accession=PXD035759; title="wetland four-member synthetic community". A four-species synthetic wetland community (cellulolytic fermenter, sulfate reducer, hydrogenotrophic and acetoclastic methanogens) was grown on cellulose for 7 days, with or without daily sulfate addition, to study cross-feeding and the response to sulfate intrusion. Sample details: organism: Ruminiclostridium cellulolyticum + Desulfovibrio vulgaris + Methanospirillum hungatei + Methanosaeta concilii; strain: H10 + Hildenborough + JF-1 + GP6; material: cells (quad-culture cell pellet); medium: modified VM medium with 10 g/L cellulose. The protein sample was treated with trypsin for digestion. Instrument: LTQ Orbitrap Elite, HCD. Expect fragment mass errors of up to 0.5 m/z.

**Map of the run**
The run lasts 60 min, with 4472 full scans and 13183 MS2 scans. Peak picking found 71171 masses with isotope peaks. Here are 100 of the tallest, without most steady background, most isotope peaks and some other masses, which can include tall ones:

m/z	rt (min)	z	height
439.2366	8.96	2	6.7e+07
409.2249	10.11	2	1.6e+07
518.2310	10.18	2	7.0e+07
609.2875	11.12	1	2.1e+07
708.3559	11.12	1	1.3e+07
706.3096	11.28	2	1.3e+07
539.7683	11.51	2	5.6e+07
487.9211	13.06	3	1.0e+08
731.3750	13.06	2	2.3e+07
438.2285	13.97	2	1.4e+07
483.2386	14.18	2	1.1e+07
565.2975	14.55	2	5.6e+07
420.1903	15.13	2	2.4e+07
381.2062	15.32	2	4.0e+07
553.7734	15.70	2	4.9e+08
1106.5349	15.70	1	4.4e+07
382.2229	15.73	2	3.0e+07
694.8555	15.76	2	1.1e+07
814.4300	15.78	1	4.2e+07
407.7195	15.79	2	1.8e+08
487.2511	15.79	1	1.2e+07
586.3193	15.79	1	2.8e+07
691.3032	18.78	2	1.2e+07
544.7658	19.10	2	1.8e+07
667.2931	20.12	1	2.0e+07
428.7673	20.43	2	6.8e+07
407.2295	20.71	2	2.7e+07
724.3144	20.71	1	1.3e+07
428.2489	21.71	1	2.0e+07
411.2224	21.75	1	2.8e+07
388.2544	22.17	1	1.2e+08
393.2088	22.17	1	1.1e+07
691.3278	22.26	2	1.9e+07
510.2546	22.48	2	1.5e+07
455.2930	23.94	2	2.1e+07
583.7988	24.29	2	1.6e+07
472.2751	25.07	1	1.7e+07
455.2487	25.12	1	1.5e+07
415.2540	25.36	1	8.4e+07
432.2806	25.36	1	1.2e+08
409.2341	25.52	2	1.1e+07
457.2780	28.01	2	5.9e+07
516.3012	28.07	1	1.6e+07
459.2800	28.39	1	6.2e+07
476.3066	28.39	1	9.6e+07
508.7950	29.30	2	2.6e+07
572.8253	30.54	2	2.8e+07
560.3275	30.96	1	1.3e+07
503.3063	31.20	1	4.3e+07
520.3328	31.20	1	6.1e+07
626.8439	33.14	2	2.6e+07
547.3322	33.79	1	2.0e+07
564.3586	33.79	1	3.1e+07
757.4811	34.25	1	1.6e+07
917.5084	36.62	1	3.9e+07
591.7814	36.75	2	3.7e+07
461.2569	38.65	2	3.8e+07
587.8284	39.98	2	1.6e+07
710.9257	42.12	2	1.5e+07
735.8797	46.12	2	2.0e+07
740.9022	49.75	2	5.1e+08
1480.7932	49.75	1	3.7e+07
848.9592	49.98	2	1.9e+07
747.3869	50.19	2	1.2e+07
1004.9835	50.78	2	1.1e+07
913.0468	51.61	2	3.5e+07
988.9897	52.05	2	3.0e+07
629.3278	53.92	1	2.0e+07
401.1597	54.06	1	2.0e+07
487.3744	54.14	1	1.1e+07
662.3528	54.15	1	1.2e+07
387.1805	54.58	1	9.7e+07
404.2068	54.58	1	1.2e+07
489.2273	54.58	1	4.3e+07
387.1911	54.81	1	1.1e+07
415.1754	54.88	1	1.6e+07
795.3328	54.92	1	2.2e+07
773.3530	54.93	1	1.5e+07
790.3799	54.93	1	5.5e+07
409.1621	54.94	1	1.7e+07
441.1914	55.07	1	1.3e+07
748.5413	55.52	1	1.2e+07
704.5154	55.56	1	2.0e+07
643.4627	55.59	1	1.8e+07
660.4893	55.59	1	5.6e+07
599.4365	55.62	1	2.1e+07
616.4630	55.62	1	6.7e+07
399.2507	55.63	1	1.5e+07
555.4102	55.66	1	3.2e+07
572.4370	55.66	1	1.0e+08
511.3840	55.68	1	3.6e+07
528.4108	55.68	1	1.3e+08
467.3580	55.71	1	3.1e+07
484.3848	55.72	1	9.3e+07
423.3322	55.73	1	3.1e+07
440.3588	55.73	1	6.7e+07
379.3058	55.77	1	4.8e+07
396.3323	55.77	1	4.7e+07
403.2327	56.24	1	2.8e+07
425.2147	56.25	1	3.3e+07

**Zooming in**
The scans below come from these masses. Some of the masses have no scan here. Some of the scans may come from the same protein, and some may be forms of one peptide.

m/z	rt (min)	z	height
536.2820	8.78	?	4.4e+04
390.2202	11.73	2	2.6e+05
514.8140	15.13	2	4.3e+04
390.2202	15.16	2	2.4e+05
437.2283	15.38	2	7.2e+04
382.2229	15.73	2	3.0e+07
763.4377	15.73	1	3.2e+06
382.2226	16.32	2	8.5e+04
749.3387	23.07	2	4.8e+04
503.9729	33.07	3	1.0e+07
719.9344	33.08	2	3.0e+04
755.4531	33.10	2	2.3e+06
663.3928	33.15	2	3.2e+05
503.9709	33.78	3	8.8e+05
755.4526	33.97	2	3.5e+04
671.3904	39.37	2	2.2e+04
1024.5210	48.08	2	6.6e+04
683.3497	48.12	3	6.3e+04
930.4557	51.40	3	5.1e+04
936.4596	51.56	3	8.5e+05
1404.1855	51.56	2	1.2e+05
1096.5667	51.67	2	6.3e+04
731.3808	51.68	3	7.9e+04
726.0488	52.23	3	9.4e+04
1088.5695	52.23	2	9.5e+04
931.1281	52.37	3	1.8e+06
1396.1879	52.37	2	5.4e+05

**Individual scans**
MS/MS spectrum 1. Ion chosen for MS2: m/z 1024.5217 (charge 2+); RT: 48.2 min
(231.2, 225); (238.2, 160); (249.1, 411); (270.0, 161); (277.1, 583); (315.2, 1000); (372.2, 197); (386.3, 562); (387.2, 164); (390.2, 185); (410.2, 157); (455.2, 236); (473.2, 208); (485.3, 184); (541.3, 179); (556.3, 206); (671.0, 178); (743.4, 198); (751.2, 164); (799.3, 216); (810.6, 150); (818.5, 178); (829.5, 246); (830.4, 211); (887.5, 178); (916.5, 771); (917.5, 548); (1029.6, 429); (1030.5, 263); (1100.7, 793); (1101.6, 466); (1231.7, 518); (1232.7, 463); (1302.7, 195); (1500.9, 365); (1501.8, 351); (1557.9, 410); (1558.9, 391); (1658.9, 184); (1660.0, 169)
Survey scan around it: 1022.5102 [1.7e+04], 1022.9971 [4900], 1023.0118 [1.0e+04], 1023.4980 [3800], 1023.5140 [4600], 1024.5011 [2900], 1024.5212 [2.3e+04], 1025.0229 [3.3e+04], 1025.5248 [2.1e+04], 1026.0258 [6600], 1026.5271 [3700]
Assignment: EFLTGPTAMAISSADAVAPAK
Estimated probability: 0.99
Protein: Large ribosomal subunit protein uL10 (rplJ, B8I5N0)
Fragment matches: 249.1: a2; 277.1: b2; 315.2: y3; 372.2: b3-H2O; 386.3: y4; 387.2: y4 iso1; 390.2: b3; 473.2: b4-H2O; 485.3: y5; 556.3: y6; 751.2: y16++; 799.3: b8-H2O; 829.5: y9; 916.5: y10; 917.5: y10 iso1; 1029.6: y11; 1030.5: y11 iso1; 1100.7: y12; 1101.6: y12 iso1; 1231.7: y13; 1232.7: y13 iso1; 1302.7: y14; 1500.9: y16; 1501.8: y16 iso1; 1557.9: y17; 1558.9: y17 iso1; 1658.9: y18; 1660.0: y18 iso1

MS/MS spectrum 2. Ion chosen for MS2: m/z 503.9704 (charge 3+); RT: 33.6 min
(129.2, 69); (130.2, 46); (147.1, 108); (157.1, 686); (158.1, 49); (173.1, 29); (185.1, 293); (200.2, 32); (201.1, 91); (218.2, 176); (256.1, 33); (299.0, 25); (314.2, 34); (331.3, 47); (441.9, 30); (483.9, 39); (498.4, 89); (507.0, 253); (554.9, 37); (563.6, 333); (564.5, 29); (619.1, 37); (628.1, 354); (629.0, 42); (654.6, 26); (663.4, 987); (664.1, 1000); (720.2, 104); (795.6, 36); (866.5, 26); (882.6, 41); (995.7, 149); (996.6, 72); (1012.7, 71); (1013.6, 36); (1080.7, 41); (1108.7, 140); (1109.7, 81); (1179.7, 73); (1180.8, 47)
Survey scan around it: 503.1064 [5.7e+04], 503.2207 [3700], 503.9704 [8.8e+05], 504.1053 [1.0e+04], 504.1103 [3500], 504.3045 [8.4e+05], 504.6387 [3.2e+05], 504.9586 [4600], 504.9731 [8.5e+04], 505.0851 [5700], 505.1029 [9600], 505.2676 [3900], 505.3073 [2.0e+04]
Assignment: ALAELPSREVLIAK
Estimated probability: 0.99
Protein: Large ribosomal subunit protein uL10 (rplJ, B8I5N0)
Fragment matches: 129.2: y1-H2O; 147.1: y1; 157.1: a2; 185.1: b2; 200.2: y2-H2O; 201.1: y2-NH3; 218.2: y2; 256.1: b3; 314.2: y3-NH3; 331.3: y3; 507.0: y9++; 563.6: y10++; 619.1: y11-H2O++; 628.1: y11++; 663.4: y12++; 720.2: y13++; 995.7: y9-NH3; 996.6: y9-NH3 iso1; 1012.7: y9; 1013.6: y9 iso1; 1108.7: y10-NH3; 1109.7: y10-NH3 iso1; 1179.7: b11; 1180.8: b11 iso1

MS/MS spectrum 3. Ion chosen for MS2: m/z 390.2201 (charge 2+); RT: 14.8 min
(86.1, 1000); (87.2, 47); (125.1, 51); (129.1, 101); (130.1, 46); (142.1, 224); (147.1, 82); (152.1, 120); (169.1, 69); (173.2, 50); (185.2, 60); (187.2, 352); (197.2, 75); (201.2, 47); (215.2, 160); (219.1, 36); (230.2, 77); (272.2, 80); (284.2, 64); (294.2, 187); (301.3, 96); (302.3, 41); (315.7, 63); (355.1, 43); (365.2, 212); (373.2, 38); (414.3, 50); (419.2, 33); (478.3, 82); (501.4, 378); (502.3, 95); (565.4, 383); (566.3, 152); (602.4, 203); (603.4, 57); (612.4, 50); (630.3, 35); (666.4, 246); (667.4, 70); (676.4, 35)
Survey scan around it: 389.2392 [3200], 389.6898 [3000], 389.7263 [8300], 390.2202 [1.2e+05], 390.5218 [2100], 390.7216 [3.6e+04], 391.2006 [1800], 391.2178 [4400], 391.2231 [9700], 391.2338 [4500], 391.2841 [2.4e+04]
Assignment: LTSLAM(ox)K
Estimated probability: 0.99
Protein: Large ribosomal subunit protein uL10 (rplJ, B8I5N0)
Fragment matches: 129.1: y1-H2O; 147.1: y1; 187.2: a2; 197.2: b2-H2O; 215.2: b2; 284.2: b3-H2O; 294.2: y2; 365.2: y3; 478.3: y4; 565.4: y5; 566.3: y5 iso1; 666.4: y6; 667.4: y6 iso1

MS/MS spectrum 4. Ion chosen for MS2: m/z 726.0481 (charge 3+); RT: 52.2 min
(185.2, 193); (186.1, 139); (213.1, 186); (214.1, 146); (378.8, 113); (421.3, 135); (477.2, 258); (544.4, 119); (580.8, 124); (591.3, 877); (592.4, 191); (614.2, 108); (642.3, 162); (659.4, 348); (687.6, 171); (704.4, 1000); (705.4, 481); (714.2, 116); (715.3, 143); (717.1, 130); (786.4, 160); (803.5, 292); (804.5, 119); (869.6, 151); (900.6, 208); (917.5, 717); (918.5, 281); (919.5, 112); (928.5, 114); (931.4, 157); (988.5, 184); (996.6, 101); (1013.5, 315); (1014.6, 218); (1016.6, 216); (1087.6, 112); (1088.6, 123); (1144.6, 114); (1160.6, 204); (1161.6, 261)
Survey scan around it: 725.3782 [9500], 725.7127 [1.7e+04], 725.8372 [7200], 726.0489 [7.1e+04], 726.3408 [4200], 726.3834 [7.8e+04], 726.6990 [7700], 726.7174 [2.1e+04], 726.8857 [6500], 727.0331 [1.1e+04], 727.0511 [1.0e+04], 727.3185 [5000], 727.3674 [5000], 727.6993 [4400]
Assignment: VLGGFNAPISGFVNVLNGNMR
Estimated probability: 0.99
Protein: Large ribosomal subunit protein uL10 (rplJ, B8I5N0)
Fragment matches: 185.2: a2; 213.1: b2; 378.8: b8++; 477.2: y4; 580.8: b12++; 591.3: y5; 592.4: y5 iso1; 642.3: b7-NH3; 659.4: b7; 687.6: b14++; 704.4: y6; 705.4: y6 iso1; 803.5: y7; 804.5: y7 iso1; 869.6: b9; 917.5: y8; 918.5: y8 iso1; 996.6: b11-NH3; 1013.5: b11; 1014.6: b11 iso1; 1016.6: y9; 1160.6: b12

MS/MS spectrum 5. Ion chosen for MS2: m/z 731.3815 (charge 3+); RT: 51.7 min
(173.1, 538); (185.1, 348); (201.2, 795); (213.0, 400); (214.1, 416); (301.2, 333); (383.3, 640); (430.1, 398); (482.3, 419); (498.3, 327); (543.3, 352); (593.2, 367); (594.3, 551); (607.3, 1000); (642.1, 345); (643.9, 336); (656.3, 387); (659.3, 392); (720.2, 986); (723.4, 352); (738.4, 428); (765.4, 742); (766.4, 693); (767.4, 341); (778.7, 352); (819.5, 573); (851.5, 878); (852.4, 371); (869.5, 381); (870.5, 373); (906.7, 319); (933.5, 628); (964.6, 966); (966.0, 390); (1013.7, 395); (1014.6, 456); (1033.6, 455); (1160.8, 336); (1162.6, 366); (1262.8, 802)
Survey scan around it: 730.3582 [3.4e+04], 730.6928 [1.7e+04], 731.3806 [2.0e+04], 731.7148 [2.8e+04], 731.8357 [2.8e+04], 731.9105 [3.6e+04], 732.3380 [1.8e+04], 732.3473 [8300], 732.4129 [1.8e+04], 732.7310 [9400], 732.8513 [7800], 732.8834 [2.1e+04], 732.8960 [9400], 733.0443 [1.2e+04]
Against scan 4, this peptide measures about 16.00 Da heavier. The peaks in common include scan 4's b7 and b9. Shifted by that mass: that scan's y5 to 607.3, y6 to 720.2, y7 to 819.5, y8 to 933.5.
Assignment: VLGGFNAPISGFVNVLNGNM(ox)R
Estimated probability: 0.90
Protein: Large ribosomal subunit protein uL10 (rplJ, B8I5N0)
Fragment matches: 498.3: b11-H2O++; 607.3: y5; 659.3: b7; 720.2: y6; 738.4: b8-H2O; 819.5: y7; 869.5: b9; 933.5: y8

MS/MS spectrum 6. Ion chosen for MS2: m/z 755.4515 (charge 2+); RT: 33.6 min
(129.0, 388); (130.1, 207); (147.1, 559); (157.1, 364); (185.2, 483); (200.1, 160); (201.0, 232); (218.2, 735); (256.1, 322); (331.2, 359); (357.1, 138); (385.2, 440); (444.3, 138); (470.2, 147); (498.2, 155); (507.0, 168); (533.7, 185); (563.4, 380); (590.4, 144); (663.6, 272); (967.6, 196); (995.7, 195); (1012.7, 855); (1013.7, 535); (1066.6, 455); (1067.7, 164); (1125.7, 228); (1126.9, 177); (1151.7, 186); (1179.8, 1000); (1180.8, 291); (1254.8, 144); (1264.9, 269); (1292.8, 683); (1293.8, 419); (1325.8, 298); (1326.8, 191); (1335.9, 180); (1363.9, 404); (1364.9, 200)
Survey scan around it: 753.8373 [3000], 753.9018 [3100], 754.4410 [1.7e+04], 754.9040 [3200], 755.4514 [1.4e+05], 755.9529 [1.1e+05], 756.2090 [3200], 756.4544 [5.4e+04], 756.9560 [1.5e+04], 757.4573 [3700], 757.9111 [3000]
The same neutral mass as scan 2, at another charge and at about the same time. The peaks in common include scan 2's b11, y1, y2, y3, y9, y9++, y10++ and y12++.
Assignment: ALAELPSREVLIAK
Estimated probability: 0.99
Protein: Large ribosomal subunit protein uL10 (rplJ, B8I5N0)
Fragment matches: 147.1: y1; 157.1: a2; 185.2: b2; 200.1: y2-H2O; 218.2: y2; 256.1: b3; 331.2: y3; 385.2: b4; 444.3: y4; 498.2: b5; 507.0: y9++; 563.4: y10++; 590.4: b11++; 663.6: y12++; 967.6: b9; 995.7: y9-NH3; 1012.7: y9; 1013.7: y9 iso1; 1066.6: b10; 1067.7: b10 iso1; 1125.7: y10; 1151.7: a11; 1179.8: b11; 1180.8: b11 iso1; 1254.8: y11; 1292.8: b12; 1293.8: b12 iso1; 1325.8: y12; 1326.8: y12 iso1; 1335.9: a13; 1363.9: b13; 1364.9: b13 iso1

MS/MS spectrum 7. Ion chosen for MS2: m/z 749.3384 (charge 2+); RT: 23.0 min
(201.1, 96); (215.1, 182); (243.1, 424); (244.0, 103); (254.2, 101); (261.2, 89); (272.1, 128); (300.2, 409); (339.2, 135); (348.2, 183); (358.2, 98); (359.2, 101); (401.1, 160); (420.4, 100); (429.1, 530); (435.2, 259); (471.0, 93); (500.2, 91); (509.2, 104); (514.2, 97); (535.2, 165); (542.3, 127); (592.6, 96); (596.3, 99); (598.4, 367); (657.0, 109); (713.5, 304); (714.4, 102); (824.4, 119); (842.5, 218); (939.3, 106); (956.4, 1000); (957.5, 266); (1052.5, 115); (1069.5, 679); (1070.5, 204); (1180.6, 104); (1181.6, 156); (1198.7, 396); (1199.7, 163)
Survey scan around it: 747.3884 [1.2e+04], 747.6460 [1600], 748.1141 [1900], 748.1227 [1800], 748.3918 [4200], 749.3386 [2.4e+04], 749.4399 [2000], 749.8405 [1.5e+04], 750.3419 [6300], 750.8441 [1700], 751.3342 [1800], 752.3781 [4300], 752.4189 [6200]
Assignment: ADIEINEDYSSNK
Estimated probability: 0.99
Protein: Stage III sporulation protein AF (Ccel_1911, B8I3B6)
Fragment matches: 243.1: y2-H2O; 261.2: y2; 272.1: a3; 300.2: b3; 348.2: y3; 429.1: b4; 435.2: y4; 535.2: y9++; 542.3: b5; 598.4: y5; 713.5: y6; 714.4: y6 iso1; 824.4: y7-H2O; 842.5: y7; 939.3: y8-NH3; 956.4: y8; 957.5: y8 iso1; 1052.5: y9-NH3; 1069.5: y9; 1070.5: y9 iso1; 1180.6: y10-H2O; 1181.6: y10-NH3; 1198.7: y10; 1199.7: y10 iso1

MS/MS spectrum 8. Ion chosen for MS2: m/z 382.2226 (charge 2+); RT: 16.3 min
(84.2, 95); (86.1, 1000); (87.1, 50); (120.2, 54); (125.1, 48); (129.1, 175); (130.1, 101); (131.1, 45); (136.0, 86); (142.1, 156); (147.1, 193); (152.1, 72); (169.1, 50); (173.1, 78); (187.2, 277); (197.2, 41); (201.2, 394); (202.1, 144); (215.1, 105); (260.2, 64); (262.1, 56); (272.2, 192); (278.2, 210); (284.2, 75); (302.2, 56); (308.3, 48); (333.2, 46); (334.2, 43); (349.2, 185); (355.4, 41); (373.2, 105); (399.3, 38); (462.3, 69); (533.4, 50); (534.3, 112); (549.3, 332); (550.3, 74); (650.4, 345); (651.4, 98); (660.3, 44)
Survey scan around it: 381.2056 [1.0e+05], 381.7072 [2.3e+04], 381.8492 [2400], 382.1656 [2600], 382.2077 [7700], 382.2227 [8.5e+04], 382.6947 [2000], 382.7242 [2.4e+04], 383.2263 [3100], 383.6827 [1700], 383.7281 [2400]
Against scan 3, this peptide measures about 16.00 Da lighter. Shared peaks include scan 3's b2 and y1. Shifted by that mass: scan 3's y2 to 278.2, y3 to 349.2, y4 to 462.3, y5 to 549.3, y6 to 650.4.
Assignment: LTSLAMK
Estimated probability: 0.99
Protein: Large ribosomal subunit protein uL10 (rplJ, B8I5N0)
Fragment matches: 129.1: y1-H2O; 147.1: y1; 187.2: a2; 197.2: b2-H2O; 215.1: b2; 260.2: y2-H2O; 278.2: y2; 284.2: b3-H2O; 302.2: b3; 349.2: y3; 373.2: precursor-H2O++; 462.3: y4; 549.3: y5; 550.3: y5 iso1; 650.4: y6; 651.4: y6 iso1

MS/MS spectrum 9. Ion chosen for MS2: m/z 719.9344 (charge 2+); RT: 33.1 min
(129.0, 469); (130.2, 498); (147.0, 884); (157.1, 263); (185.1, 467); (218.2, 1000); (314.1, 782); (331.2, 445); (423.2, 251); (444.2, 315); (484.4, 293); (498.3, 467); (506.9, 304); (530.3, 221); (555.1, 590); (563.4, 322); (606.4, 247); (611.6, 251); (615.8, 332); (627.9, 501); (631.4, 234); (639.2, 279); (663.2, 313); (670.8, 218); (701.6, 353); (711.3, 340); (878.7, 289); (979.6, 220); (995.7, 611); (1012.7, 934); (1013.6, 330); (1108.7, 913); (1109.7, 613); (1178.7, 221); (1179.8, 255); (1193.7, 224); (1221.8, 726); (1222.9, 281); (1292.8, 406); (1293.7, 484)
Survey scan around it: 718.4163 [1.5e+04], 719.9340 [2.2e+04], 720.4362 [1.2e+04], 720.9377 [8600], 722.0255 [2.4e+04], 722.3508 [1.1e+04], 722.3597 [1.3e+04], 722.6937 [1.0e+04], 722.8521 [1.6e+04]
Relative to scan 6, the neutral mass is about 71.03 Da lighter. The two peak together, so the shorter may have broken off the longer in the ion source. Recurring here: scan 6's y1, y2, y3, y4, y9, y9++ and y10++. Moved by the same mass: that scan's b3 to 185.1 (b2 here), b4 to 314.1 (b3 here), b10 to 995.7 (b9 here), b11 to 1108.7 (b10 here), b12 to 1221.8 (b11 here).
Assignment: LAELPSREVLIAK
Estimated probability: 0.99
Protein: Large ribosomal subunit protein uL10 (rplJ, B8I5N0)
Fragment matches: 129.0: y1-H2O; 147.0: y1; 157.1: a2; 185.1: b2; 218.2: y2; 314.1: b3; 331.2: y3; 444.2: y4; 506.9: y9++; 563.4: y10++; 611.6: b11++ or b6; 627.9: y11++; 711.3: precursor-H2O++; 878.7: b8-H2O; 995.7: b9; 1012.7: y9; 1013.6: y9 iso1; 1108.7: b10; 1109.7: b10 iso1; 1193.7: a11; 1221.8: b11; 1222.9: b11 iso1; 1292.8: b12

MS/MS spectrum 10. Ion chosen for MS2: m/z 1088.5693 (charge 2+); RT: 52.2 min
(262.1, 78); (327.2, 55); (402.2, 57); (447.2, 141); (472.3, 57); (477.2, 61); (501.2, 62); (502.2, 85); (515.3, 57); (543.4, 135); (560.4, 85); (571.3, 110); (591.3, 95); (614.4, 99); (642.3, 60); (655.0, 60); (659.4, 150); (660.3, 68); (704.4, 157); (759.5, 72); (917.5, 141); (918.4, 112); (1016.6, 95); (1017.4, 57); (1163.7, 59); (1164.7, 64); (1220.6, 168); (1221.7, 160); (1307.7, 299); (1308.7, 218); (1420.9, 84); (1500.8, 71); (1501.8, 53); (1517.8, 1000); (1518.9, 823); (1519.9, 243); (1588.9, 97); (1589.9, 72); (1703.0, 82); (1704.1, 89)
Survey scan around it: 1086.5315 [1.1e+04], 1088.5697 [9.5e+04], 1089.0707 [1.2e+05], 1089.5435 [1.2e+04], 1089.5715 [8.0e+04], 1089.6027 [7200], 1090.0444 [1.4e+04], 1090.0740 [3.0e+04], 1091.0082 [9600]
Same neutral mass as scan 4, in a different charge state and at about the same time. The peaks in common include scan 4's b7, y4, y5, y6, y8 and y9.
Assignment: VLGGFNAPISGFVNVLNGNMR
Estimated probability: 0.99
Protein: Large ribosomal subunit protein uL10 (rplJ, B8I5N0)
Fragment matches: 327.2: b4; 402.2: y3-H2O; 477.2: y4; 560.4: a6; 571.3: b6-NH3; 591.3: y5; 642.3: b7-NH3; 659.4: b7; 660.3: b7 iso1; 704.4: y6; 759.5: y14++; 917.5: y8; 1016.6: y9; 1017.4: y9 iso1; 1163.7: y10; 1220.6: y11; 1221.7: y11 iso1; 1307.7: y12; 1308.7: y12 iso1; 1420.9: y13; 1500.8: y14-NH3; 1501.8: y14-NH3 iso1; 1517.8: y14; 1518.9: y14 iso1; 1588.9: y15; 1589.9: y15 iso1; 1703.0: y16; 1704.1: y16 iso1

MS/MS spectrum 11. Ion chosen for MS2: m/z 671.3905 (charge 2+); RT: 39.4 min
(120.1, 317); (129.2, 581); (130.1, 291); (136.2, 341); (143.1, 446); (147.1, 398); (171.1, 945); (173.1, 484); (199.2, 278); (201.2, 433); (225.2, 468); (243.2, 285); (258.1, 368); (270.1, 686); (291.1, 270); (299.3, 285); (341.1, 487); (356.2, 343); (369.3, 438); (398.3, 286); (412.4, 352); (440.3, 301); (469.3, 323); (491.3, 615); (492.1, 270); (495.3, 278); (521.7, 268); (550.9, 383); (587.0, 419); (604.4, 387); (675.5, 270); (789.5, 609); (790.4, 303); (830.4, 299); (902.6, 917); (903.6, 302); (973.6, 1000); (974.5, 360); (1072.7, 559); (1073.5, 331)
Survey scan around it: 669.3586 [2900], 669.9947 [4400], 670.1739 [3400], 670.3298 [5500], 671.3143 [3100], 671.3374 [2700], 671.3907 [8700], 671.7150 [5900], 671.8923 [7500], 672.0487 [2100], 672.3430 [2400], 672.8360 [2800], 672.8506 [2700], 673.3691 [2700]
Assignment: GLVVALNAISEQK
Estimated probability: 0.99
Protein: Large ribosomal subunit protein uL10 (rplJ, B8I5N0)
Fragment matches: 143.1: a2; 147.1: y1; 171.1: b2; 270.1: b3; 369.3: b4; 412.4: a5; 440.3: b5; 491.3: y4; 492.1: y4 iso1; 604.4: y5; 675.5: y6; 789.5: y7; 790.4: y7 iso1; 902.6: y8; 903.6: y8 iso1; 973.6: y9; 974.5: y9 iso1; 1072.7: y10; 1073.5: y10 iso1

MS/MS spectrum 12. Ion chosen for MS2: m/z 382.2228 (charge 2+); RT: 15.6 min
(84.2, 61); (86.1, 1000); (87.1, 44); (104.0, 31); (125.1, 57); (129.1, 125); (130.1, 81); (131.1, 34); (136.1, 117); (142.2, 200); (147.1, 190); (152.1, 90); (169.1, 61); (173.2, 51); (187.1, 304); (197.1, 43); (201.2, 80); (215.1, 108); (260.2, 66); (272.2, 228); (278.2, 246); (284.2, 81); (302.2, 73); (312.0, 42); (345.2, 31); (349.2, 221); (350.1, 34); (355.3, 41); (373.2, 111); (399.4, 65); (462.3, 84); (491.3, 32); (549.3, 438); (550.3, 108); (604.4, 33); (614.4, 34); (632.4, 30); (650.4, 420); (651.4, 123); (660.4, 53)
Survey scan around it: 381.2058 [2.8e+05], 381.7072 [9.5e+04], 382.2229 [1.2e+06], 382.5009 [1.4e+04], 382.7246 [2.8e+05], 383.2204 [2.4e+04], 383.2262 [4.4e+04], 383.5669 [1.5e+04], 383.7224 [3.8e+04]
Same precursor as scan 8. The peaks in common include that scan's b2, b3, y1, y2, y3, y4, y5 and y6.
Assignment: LTSLAMK
Estimated probability: 0.99
Protein: Large ribosomal subunit protein uL10 (rplJ, B8I5N0)
Fragment matches: 104.0: Imm-M; 129.1: y1-H2O; 147.1: y1; 187.1: a2; 197.1: b2-H2O; 215.1: b2; 260.2: y2-H2O; 278.2: y2; 284.2: b3-H2O; 302.2: b3; 349.2: y3; 350.1: y3 iso1; 373.2: precursor-H2O++; 462.3: y4; 549.3: y5; 550.3: y5 iso1; 632.4: y6-H2O; 650.4: y6; 651.4: y6 iso1

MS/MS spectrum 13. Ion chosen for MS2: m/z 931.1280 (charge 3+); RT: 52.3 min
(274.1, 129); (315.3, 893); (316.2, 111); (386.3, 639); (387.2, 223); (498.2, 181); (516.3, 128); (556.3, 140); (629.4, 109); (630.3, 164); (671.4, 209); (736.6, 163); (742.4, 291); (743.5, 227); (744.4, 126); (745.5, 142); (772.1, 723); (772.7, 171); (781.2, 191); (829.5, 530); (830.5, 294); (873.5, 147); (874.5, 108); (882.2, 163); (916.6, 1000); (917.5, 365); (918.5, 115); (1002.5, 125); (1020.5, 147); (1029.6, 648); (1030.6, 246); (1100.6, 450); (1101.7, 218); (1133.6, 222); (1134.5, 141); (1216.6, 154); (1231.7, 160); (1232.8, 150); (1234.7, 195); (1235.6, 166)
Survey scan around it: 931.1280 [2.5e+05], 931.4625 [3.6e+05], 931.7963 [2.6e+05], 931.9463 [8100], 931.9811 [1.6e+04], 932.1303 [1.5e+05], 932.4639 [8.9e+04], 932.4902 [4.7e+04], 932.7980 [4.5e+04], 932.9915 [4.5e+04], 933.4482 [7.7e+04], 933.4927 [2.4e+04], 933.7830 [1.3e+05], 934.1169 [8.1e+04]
Against scan 1, the neutral mass is about 743.33 Da heavier. Shared peaks include that scan's y3, y4, y6, y9, y10, y11, y12 and y13. Moved by the same mass: that scan's b2 to 1020.5 (b9 here), b3 to 1133.6 (b10 here).
Assignment: ESGLELDEFLTGPTAMAISSADAVAPAK
Estimated probability: 0.99
Protein: Large ribosomal subunit protein uL10 (rplJ, B8I5N0)
Fragment matches: 274.1: b3; 315.3: y3; 386.3: y4; 498.2: b5-H2O; 516.3: b5; 556.3: y6; 629.4: b6; 671.4: y7; 736.6: b14-H2O++; 742.4: y8; 745.5: b14++; 772.1: b15-H2O++; 781.2: b15++; 829.5: y9; 830.5: y9 iso1; 873.5: b8; 882.2: b17++; 916.6: y10; 917.5: y10 iso1; 1002.5: b9-H2O; 1020.5: b9; 1029.6: y11; 1030.6: y11 iso1; 1100.6: y12; 1101.7: y12 iso1; 1133.6: b10; 1134.5: b10 iso1; 1216.6: b11-H2O; 1231.7: y13; 1232.8: y13 iso1; 1234.7: b11; 1235.6: b11 iso1

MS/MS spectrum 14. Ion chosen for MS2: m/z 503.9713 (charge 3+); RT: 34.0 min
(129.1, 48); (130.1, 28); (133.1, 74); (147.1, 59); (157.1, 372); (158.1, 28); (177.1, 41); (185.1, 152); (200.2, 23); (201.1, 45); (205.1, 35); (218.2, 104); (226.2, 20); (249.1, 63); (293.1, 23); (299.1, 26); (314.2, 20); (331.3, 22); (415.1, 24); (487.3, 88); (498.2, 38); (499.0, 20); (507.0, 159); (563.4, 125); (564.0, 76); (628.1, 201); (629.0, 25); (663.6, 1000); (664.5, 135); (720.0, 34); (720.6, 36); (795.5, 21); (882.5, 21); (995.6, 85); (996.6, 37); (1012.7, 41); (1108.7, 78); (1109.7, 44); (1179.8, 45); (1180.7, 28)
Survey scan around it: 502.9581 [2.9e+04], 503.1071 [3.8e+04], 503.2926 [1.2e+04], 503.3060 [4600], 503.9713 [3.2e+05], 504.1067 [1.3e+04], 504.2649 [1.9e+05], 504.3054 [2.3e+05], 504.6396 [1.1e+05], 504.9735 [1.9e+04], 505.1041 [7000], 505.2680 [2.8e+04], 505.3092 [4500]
The same precursor as scan 2 and at about the same time. Recurring here: scan 2's y2, y3, y9, y9++, y10++, y11++, y12++ and y13++.
Assignment: ALAELPSREVLIAK
Estimated probability: 0.99
Protein: Large ribosomal subunit protein uL10 (rplJ, B8I5N0)
Fragment matches: 129.1: y1-H2O; 147.1: y1; 157.1: a2; 185.1: b2; 200.2: y2-H2O; 201.1: y2-NH3; 218.2: y2; 314.2: y3-NH3; 331.3: y3; 498.2: b5; 507.0: y9++; 563.4: y10++; 628.1: y11++; 663.6: y12++; 720.0: y13++; 995.6: y9-NH3; 996.6: y9-NH3 iso1; 1012.7: y9; 1108.7: y10-NH3; 1109.7: y10-NH3 iso1; 1179.8: b11; 1180.7: b11 iso1

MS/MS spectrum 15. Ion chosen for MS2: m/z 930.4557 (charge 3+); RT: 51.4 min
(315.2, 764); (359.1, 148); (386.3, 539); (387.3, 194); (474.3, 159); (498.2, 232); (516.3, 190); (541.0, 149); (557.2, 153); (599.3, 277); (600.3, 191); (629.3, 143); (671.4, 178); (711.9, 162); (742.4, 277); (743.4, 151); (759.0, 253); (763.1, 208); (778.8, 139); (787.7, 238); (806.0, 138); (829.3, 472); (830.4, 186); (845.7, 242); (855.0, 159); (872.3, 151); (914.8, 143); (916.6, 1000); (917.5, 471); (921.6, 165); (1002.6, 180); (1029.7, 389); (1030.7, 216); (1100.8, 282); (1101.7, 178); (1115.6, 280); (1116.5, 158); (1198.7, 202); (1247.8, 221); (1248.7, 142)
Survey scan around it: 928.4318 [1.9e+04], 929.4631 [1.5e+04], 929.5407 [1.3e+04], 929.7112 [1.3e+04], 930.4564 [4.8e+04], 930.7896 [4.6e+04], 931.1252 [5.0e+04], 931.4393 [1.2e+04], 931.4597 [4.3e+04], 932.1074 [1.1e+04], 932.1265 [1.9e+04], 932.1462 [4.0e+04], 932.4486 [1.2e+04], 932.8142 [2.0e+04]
Assignment: ESGLELD(-h2o)EFLTGPTAM(ox)AISSADAVAPAK
Estimated probability: 0.45
Other candidates: ESGLELDE(-h2o)FLTGPTAM(ox)AISSADAVAPAK, 0.25; ESGLELDEFLT(-h2o)GPTAM(ox)AISSADAVAPAK, 0.10
The site of the modification is ambiguous.
Protein: Large ribosomal subunit protein uL10 (rplJ, B8I5N0), if the peptide is right
Fragment matches for the leading candidate: 315.2: y3; 386.3: y4; 516.3: b5; 629.3: b6; 671.4: y7; 742.4: y8; 743.4: y8 iso1; 759.0: y16++; 763.1: b15-H2O++; 787.7: y17++; 829.3: y9; 830.4: y9 iso1; 845.7: b16++; 872.3: b17-H2O++; 916.6: y10; 917.5: y10 iso1; 1002.6: b9; 1029.7: y11; 1030.7: y11 iso1; 1100.8: y12; 1101.7: y12 iso1; 1115.6: b10; 1116.5: b10 iso1; 1198.7: b11-H2O; 1247.8: y13; 1248.7: y13 iso1

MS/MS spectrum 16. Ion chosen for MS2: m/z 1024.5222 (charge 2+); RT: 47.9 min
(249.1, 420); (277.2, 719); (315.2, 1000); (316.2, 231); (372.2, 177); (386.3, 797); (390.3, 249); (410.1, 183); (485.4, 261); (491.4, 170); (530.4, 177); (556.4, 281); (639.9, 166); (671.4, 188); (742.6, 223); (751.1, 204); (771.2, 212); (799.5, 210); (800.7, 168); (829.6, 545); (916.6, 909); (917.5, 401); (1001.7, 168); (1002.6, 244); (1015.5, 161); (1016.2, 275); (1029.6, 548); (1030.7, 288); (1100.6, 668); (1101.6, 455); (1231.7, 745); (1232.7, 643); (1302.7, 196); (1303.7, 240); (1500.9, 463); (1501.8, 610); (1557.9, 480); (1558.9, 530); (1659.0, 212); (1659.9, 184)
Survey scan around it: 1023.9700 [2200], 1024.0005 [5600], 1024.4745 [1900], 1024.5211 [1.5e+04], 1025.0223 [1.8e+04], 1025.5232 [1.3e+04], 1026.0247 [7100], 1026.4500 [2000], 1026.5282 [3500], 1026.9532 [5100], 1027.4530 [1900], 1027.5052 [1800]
Same precursor as scan 1 and at about the same time. The peaks in common include scan 1's y11, y12, y13, y14, y16, y16++, y17 and y18.
Assignment: EFLTGPTAMAISSADAVAPAK
Estimated probability: 0.99
Protein: Large ribosomal subunit protein uL10 (rplJ, B8I5N0)
Fragment matches: 249.1: a2; 277.2: b2; 315.2: y3; 372.2: b3-H2O; 386.3: y4; 390.3: b3; 485.4: y5; 491.4: b4; 530.4: b5-H2O; 556.4: y6; 671.4: y7; 742.6: y8; 751.1: y16++; 799.5: b8-H2O; 829.6: y9; 916.6: y10; 917.5: y10 iso1; 1002.6: b10-NH3; 1015.5: precursor-H2O++; 1029.6: y11; 1030.7: y11 iso1; 1100.6: y12; 1101.6: y12 iso1; 1231.7: y13; 1232.7: y13 iso1; 1302.7: y14; 1500.9: y16; 1557.9: y17; 1558.9: y17 iso1; 1659.0: y18; 1659.9: y18 iso1

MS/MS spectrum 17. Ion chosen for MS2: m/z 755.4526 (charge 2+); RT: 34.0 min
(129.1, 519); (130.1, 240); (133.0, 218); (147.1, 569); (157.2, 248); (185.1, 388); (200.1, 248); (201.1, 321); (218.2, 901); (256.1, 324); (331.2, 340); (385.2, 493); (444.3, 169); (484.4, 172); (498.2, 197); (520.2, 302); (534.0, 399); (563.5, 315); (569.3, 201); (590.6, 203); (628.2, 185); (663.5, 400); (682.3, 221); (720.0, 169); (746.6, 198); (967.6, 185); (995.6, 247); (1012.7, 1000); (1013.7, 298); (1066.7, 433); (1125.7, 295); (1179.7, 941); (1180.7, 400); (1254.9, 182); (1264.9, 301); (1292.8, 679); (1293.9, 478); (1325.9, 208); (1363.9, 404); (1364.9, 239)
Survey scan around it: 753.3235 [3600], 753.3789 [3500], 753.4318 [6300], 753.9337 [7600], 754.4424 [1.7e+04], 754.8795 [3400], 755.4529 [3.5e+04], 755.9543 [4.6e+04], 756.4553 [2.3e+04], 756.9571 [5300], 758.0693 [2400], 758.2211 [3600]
The same neutral mass as scan 2, at another charge and at about the same time. The peaks in common include scan 2's y1, y2, y3, y9, y10++, y11++, y12++ and y13++.
Assignment: ALAELPSREVLIAK
Estimated probability: 0.99
Protein: Large ribosomal subunit protein uL10 (rplJ, B8I5N0)
Fragment matches: 129.1: y1-H2O; 147.1: y1; 157.2: a2; 185.1: b2; 218.2: y2; 256.1: b3; 331.2: y3; 385.2: b4; 444.3: y4; 484.4: b9++; 498.2: b5; 534.0: b10++; 563.5: y10++; 590.6: b11++; 628.2: y11++; 663.5: y12++; 720.0: y13++; 746.6: precursor-H2O++; 967.6: b9; 995.6: y9-NH3; 1012.7: y9; 1013.7: y9 iso1; 1066.7: b10; 1125.7: y10; 1179.7: b11; 1180.7: b11 iso1; 1254.9: y11; 1292.8: b12; 1293.9: b12 iso1; 1325.9: y12; 1363.9: b13; 1364.9: b13 iso1

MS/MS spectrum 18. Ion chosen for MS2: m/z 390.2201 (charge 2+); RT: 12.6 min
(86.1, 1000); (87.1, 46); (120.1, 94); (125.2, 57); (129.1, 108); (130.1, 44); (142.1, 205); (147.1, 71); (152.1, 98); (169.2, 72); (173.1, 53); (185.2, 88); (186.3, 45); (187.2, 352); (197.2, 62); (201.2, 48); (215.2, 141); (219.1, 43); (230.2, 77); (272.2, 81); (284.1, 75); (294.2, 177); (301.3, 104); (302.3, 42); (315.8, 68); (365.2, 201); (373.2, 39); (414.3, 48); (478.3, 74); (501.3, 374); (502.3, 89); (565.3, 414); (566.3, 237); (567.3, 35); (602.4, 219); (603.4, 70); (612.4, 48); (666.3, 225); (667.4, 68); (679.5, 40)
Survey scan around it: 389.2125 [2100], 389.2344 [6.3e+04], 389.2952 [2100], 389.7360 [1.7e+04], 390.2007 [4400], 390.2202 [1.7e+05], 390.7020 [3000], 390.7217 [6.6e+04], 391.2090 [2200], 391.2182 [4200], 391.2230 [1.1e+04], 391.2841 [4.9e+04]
Same precursor as scan 3, but 2 min earlier. The peaks in common include that scan's b2, y1, y2, y3, y4, y5 and y6.
Assignment: LTSLAM(ox)K
Estimated probability: 0.99
Protein: Large ribosomal subunit protein uL10 (rplJ, B8I5N0)
Fragment matches: 129.1: y1-H2O; 147.1: y1; 187.2: a2; 197.2: b2-H2O; 215.2: b2; 284.1: b3-H2O; 294.2: y2; 365.2: y3; 478.3: y4; 565.3: y5; 666.3: y6; 667.4: y6 iso1

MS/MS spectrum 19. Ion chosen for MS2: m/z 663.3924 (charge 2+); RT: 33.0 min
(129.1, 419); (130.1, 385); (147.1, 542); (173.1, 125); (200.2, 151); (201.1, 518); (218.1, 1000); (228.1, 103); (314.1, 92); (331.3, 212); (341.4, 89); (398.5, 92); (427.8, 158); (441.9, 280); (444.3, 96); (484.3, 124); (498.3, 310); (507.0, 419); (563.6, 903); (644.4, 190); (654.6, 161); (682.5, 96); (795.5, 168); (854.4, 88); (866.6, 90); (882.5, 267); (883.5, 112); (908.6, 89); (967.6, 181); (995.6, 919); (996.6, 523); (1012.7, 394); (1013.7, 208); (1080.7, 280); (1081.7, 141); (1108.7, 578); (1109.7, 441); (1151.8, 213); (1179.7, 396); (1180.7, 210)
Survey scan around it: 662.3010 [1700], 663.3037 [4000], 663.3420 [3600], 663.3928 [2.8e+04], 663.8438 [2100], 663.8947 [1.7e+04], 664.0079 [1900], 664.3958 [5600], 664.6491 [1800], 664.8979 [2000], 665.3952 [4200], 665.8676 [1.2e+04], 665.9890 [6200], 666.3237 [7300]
Relative to scan 9, this peptide measures about 113.08 Da lighter. Shared peaks include scan 9's y1, y2, y3, y4, y9, y9++ and y10++. Shifted by that mass: that scan's b3 to 201.1 (b2 here), b9 to 882.5 (b8 here), b10 to 995.6 (b9 here), b11 to 1108.7 (b10 here), b12 to 1179.7 (b11 here).
Assignment: AELPSREVLIAK
Estimated probability: 0.99
Protein: Large ribosomal subunit protein uL10 (rplJ, B8I5N0)
Fragment matches: 129.1: y1-H2O; 147.1: y1; 173.1: a2; 200.2: y2-H2O; 201.1: b2; 218.1: y2; 314.1: b3; 331.3: y3; 441.9: b8++; 444.3: y4; 498.3: b5; 507.0: y9++; 563.6: y10++; 654.6: precursor-H2O++; 882.5: b8; 883.5: b8 iso1; 967.6: a9; 995.6: b9; 996.6: b9 iso1; 1012.7: y9; 1013.7: y9 iso1; 1080.7: a10; 1108.7: b10; 1109.7: b10 iso1; 1179.7: b11; 1180.7: b11 iso1

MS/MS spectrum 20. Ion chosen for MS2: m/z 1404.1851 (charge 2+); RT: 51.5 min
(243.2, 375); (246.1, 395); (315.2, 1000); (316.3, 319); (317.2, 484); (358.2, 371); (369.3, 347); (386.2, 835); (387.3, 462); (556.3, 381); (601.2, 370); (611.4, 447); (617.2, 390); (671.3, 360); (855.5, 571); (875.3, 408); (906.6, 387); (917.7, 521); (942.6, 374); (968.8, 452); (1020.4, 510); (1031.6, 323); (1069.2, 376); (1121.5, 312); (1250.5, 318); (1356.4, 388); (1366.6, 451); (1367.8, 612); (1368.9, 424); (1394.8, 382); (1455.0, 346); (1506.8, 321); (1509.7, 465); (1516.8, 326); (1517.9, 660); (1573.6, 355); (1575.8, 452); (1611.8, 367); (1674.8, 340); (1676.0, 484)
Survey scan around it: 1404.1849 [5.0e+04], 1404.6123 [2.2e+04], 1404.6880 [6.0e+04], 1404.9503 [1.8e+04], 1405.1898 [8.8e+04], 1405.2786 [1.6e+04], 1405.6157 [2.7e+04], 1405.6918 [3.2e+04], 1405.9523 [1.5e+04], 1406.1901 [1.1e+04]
Compared with scan 13, this peptide measures about 15.99 Da heavier. Recurring here: scan 13's b9, y3, y4, y6 and y7.
Assignment: ESGLELDEFLTGPTAM(ox)AISSADAVAPAK
Estimated probability: 0.90
Protein: Large ribosomal subunit protein uL10 (rplJ, B8I5N0)
Fragment matches: 246.1: a3; 315.2: y3; 369.3: b4-H2O or y4-NH3; 386.2: y4; 556.3: y6; 611.4: b6-H2O; 671.3: y7; 1020.4: b9; 1394.8: precursor-H2O++; 1516.8: y16; 1573.6: y17; 1674.8: y18

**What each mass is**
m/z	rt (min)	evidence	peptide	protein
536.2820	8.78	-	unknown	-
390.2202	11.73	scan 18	LTSLAM(ox)K	rplJ
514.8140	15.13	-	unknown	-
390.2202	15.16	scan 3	LTSLAM(ox)K	rplJ
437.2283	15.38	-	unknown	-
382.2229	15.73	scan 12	LTSLAMK	rplJ
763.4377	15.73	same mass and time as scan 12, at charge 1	LTSLAMK	rplJ
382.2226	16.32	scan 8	LTSLAMK	rplJ
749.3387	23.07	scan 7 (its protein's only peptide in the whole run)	ADIEINEDYSSNK	Stage III sporulation protein AF (B8I3B6) (rests on one peptide)
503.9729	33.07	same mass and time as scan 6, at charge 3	ALAELPSREVLIAK	rplJ
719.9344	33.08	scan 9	LAELPSREVLIAK	rplJ
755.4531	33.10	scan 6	ALAELPSREVLIAK	rplJ
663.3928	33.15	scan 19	AELPSREVLIAK	rplJ
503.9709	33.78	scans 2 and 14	ALAELPSREVLIAK	rplJ
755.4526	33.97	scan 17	ALAELPSREVLIAK	rplJ
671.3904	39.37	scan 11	GLVVALNAISEQK	rplJ
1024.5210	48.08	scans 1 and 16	EFLTGPTAMAISSADAVAPAK	rplJ
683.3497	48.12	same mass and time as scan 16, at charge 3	EFLTGPTAMAISSADAVAPAK	rplJ
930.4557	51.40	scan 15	ESGLELD(-h2o)EFLTGPTAM(ox)AISSADAVAPAK (only a guess)	rplJ, if the peptide is right
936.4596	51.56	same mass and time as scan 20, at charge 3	ESGLELDEFLTGPTAM(ox)AISSADAVAPAK	rplJ
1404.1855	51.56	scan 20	ESGLELDEFLTGPTAM(ox)AISSADAVAPAK	rplJ
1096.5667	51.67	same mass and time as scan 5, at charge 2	VLGGFNAPISGFVNVLNGNM(ox)R	rplJ
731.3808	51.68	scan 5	VLGGFNAPISGFVNVLNGNM(ox)R	rplJ
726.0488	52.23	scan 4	VLGGFNAPISGFVNVLNGNMR	rplJ
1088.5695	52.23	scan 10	VLGGFNAPISGFVNVLNGNMR	rplJ
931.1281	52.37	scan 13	ESGLELDEFLTGPTAMAISSADAVAPAK	rplJ
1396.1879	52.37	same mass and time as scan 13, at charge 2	ESGLELDEFLTGPTAMAISSADAVAPAK	rplJ

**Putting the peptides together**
- Scans 1, 2, 3, 4, 5, 6, 8, 9, 10, 11, 12, 13, 14, 16, 17, 18, 19 and 20: 8 peptides of Large ribosomal subunit protein uL10 (rplJ, B8I5N0). These scans cover residues 61-95 and 126-173 of its 176 residues. Scan 15 may belong here too.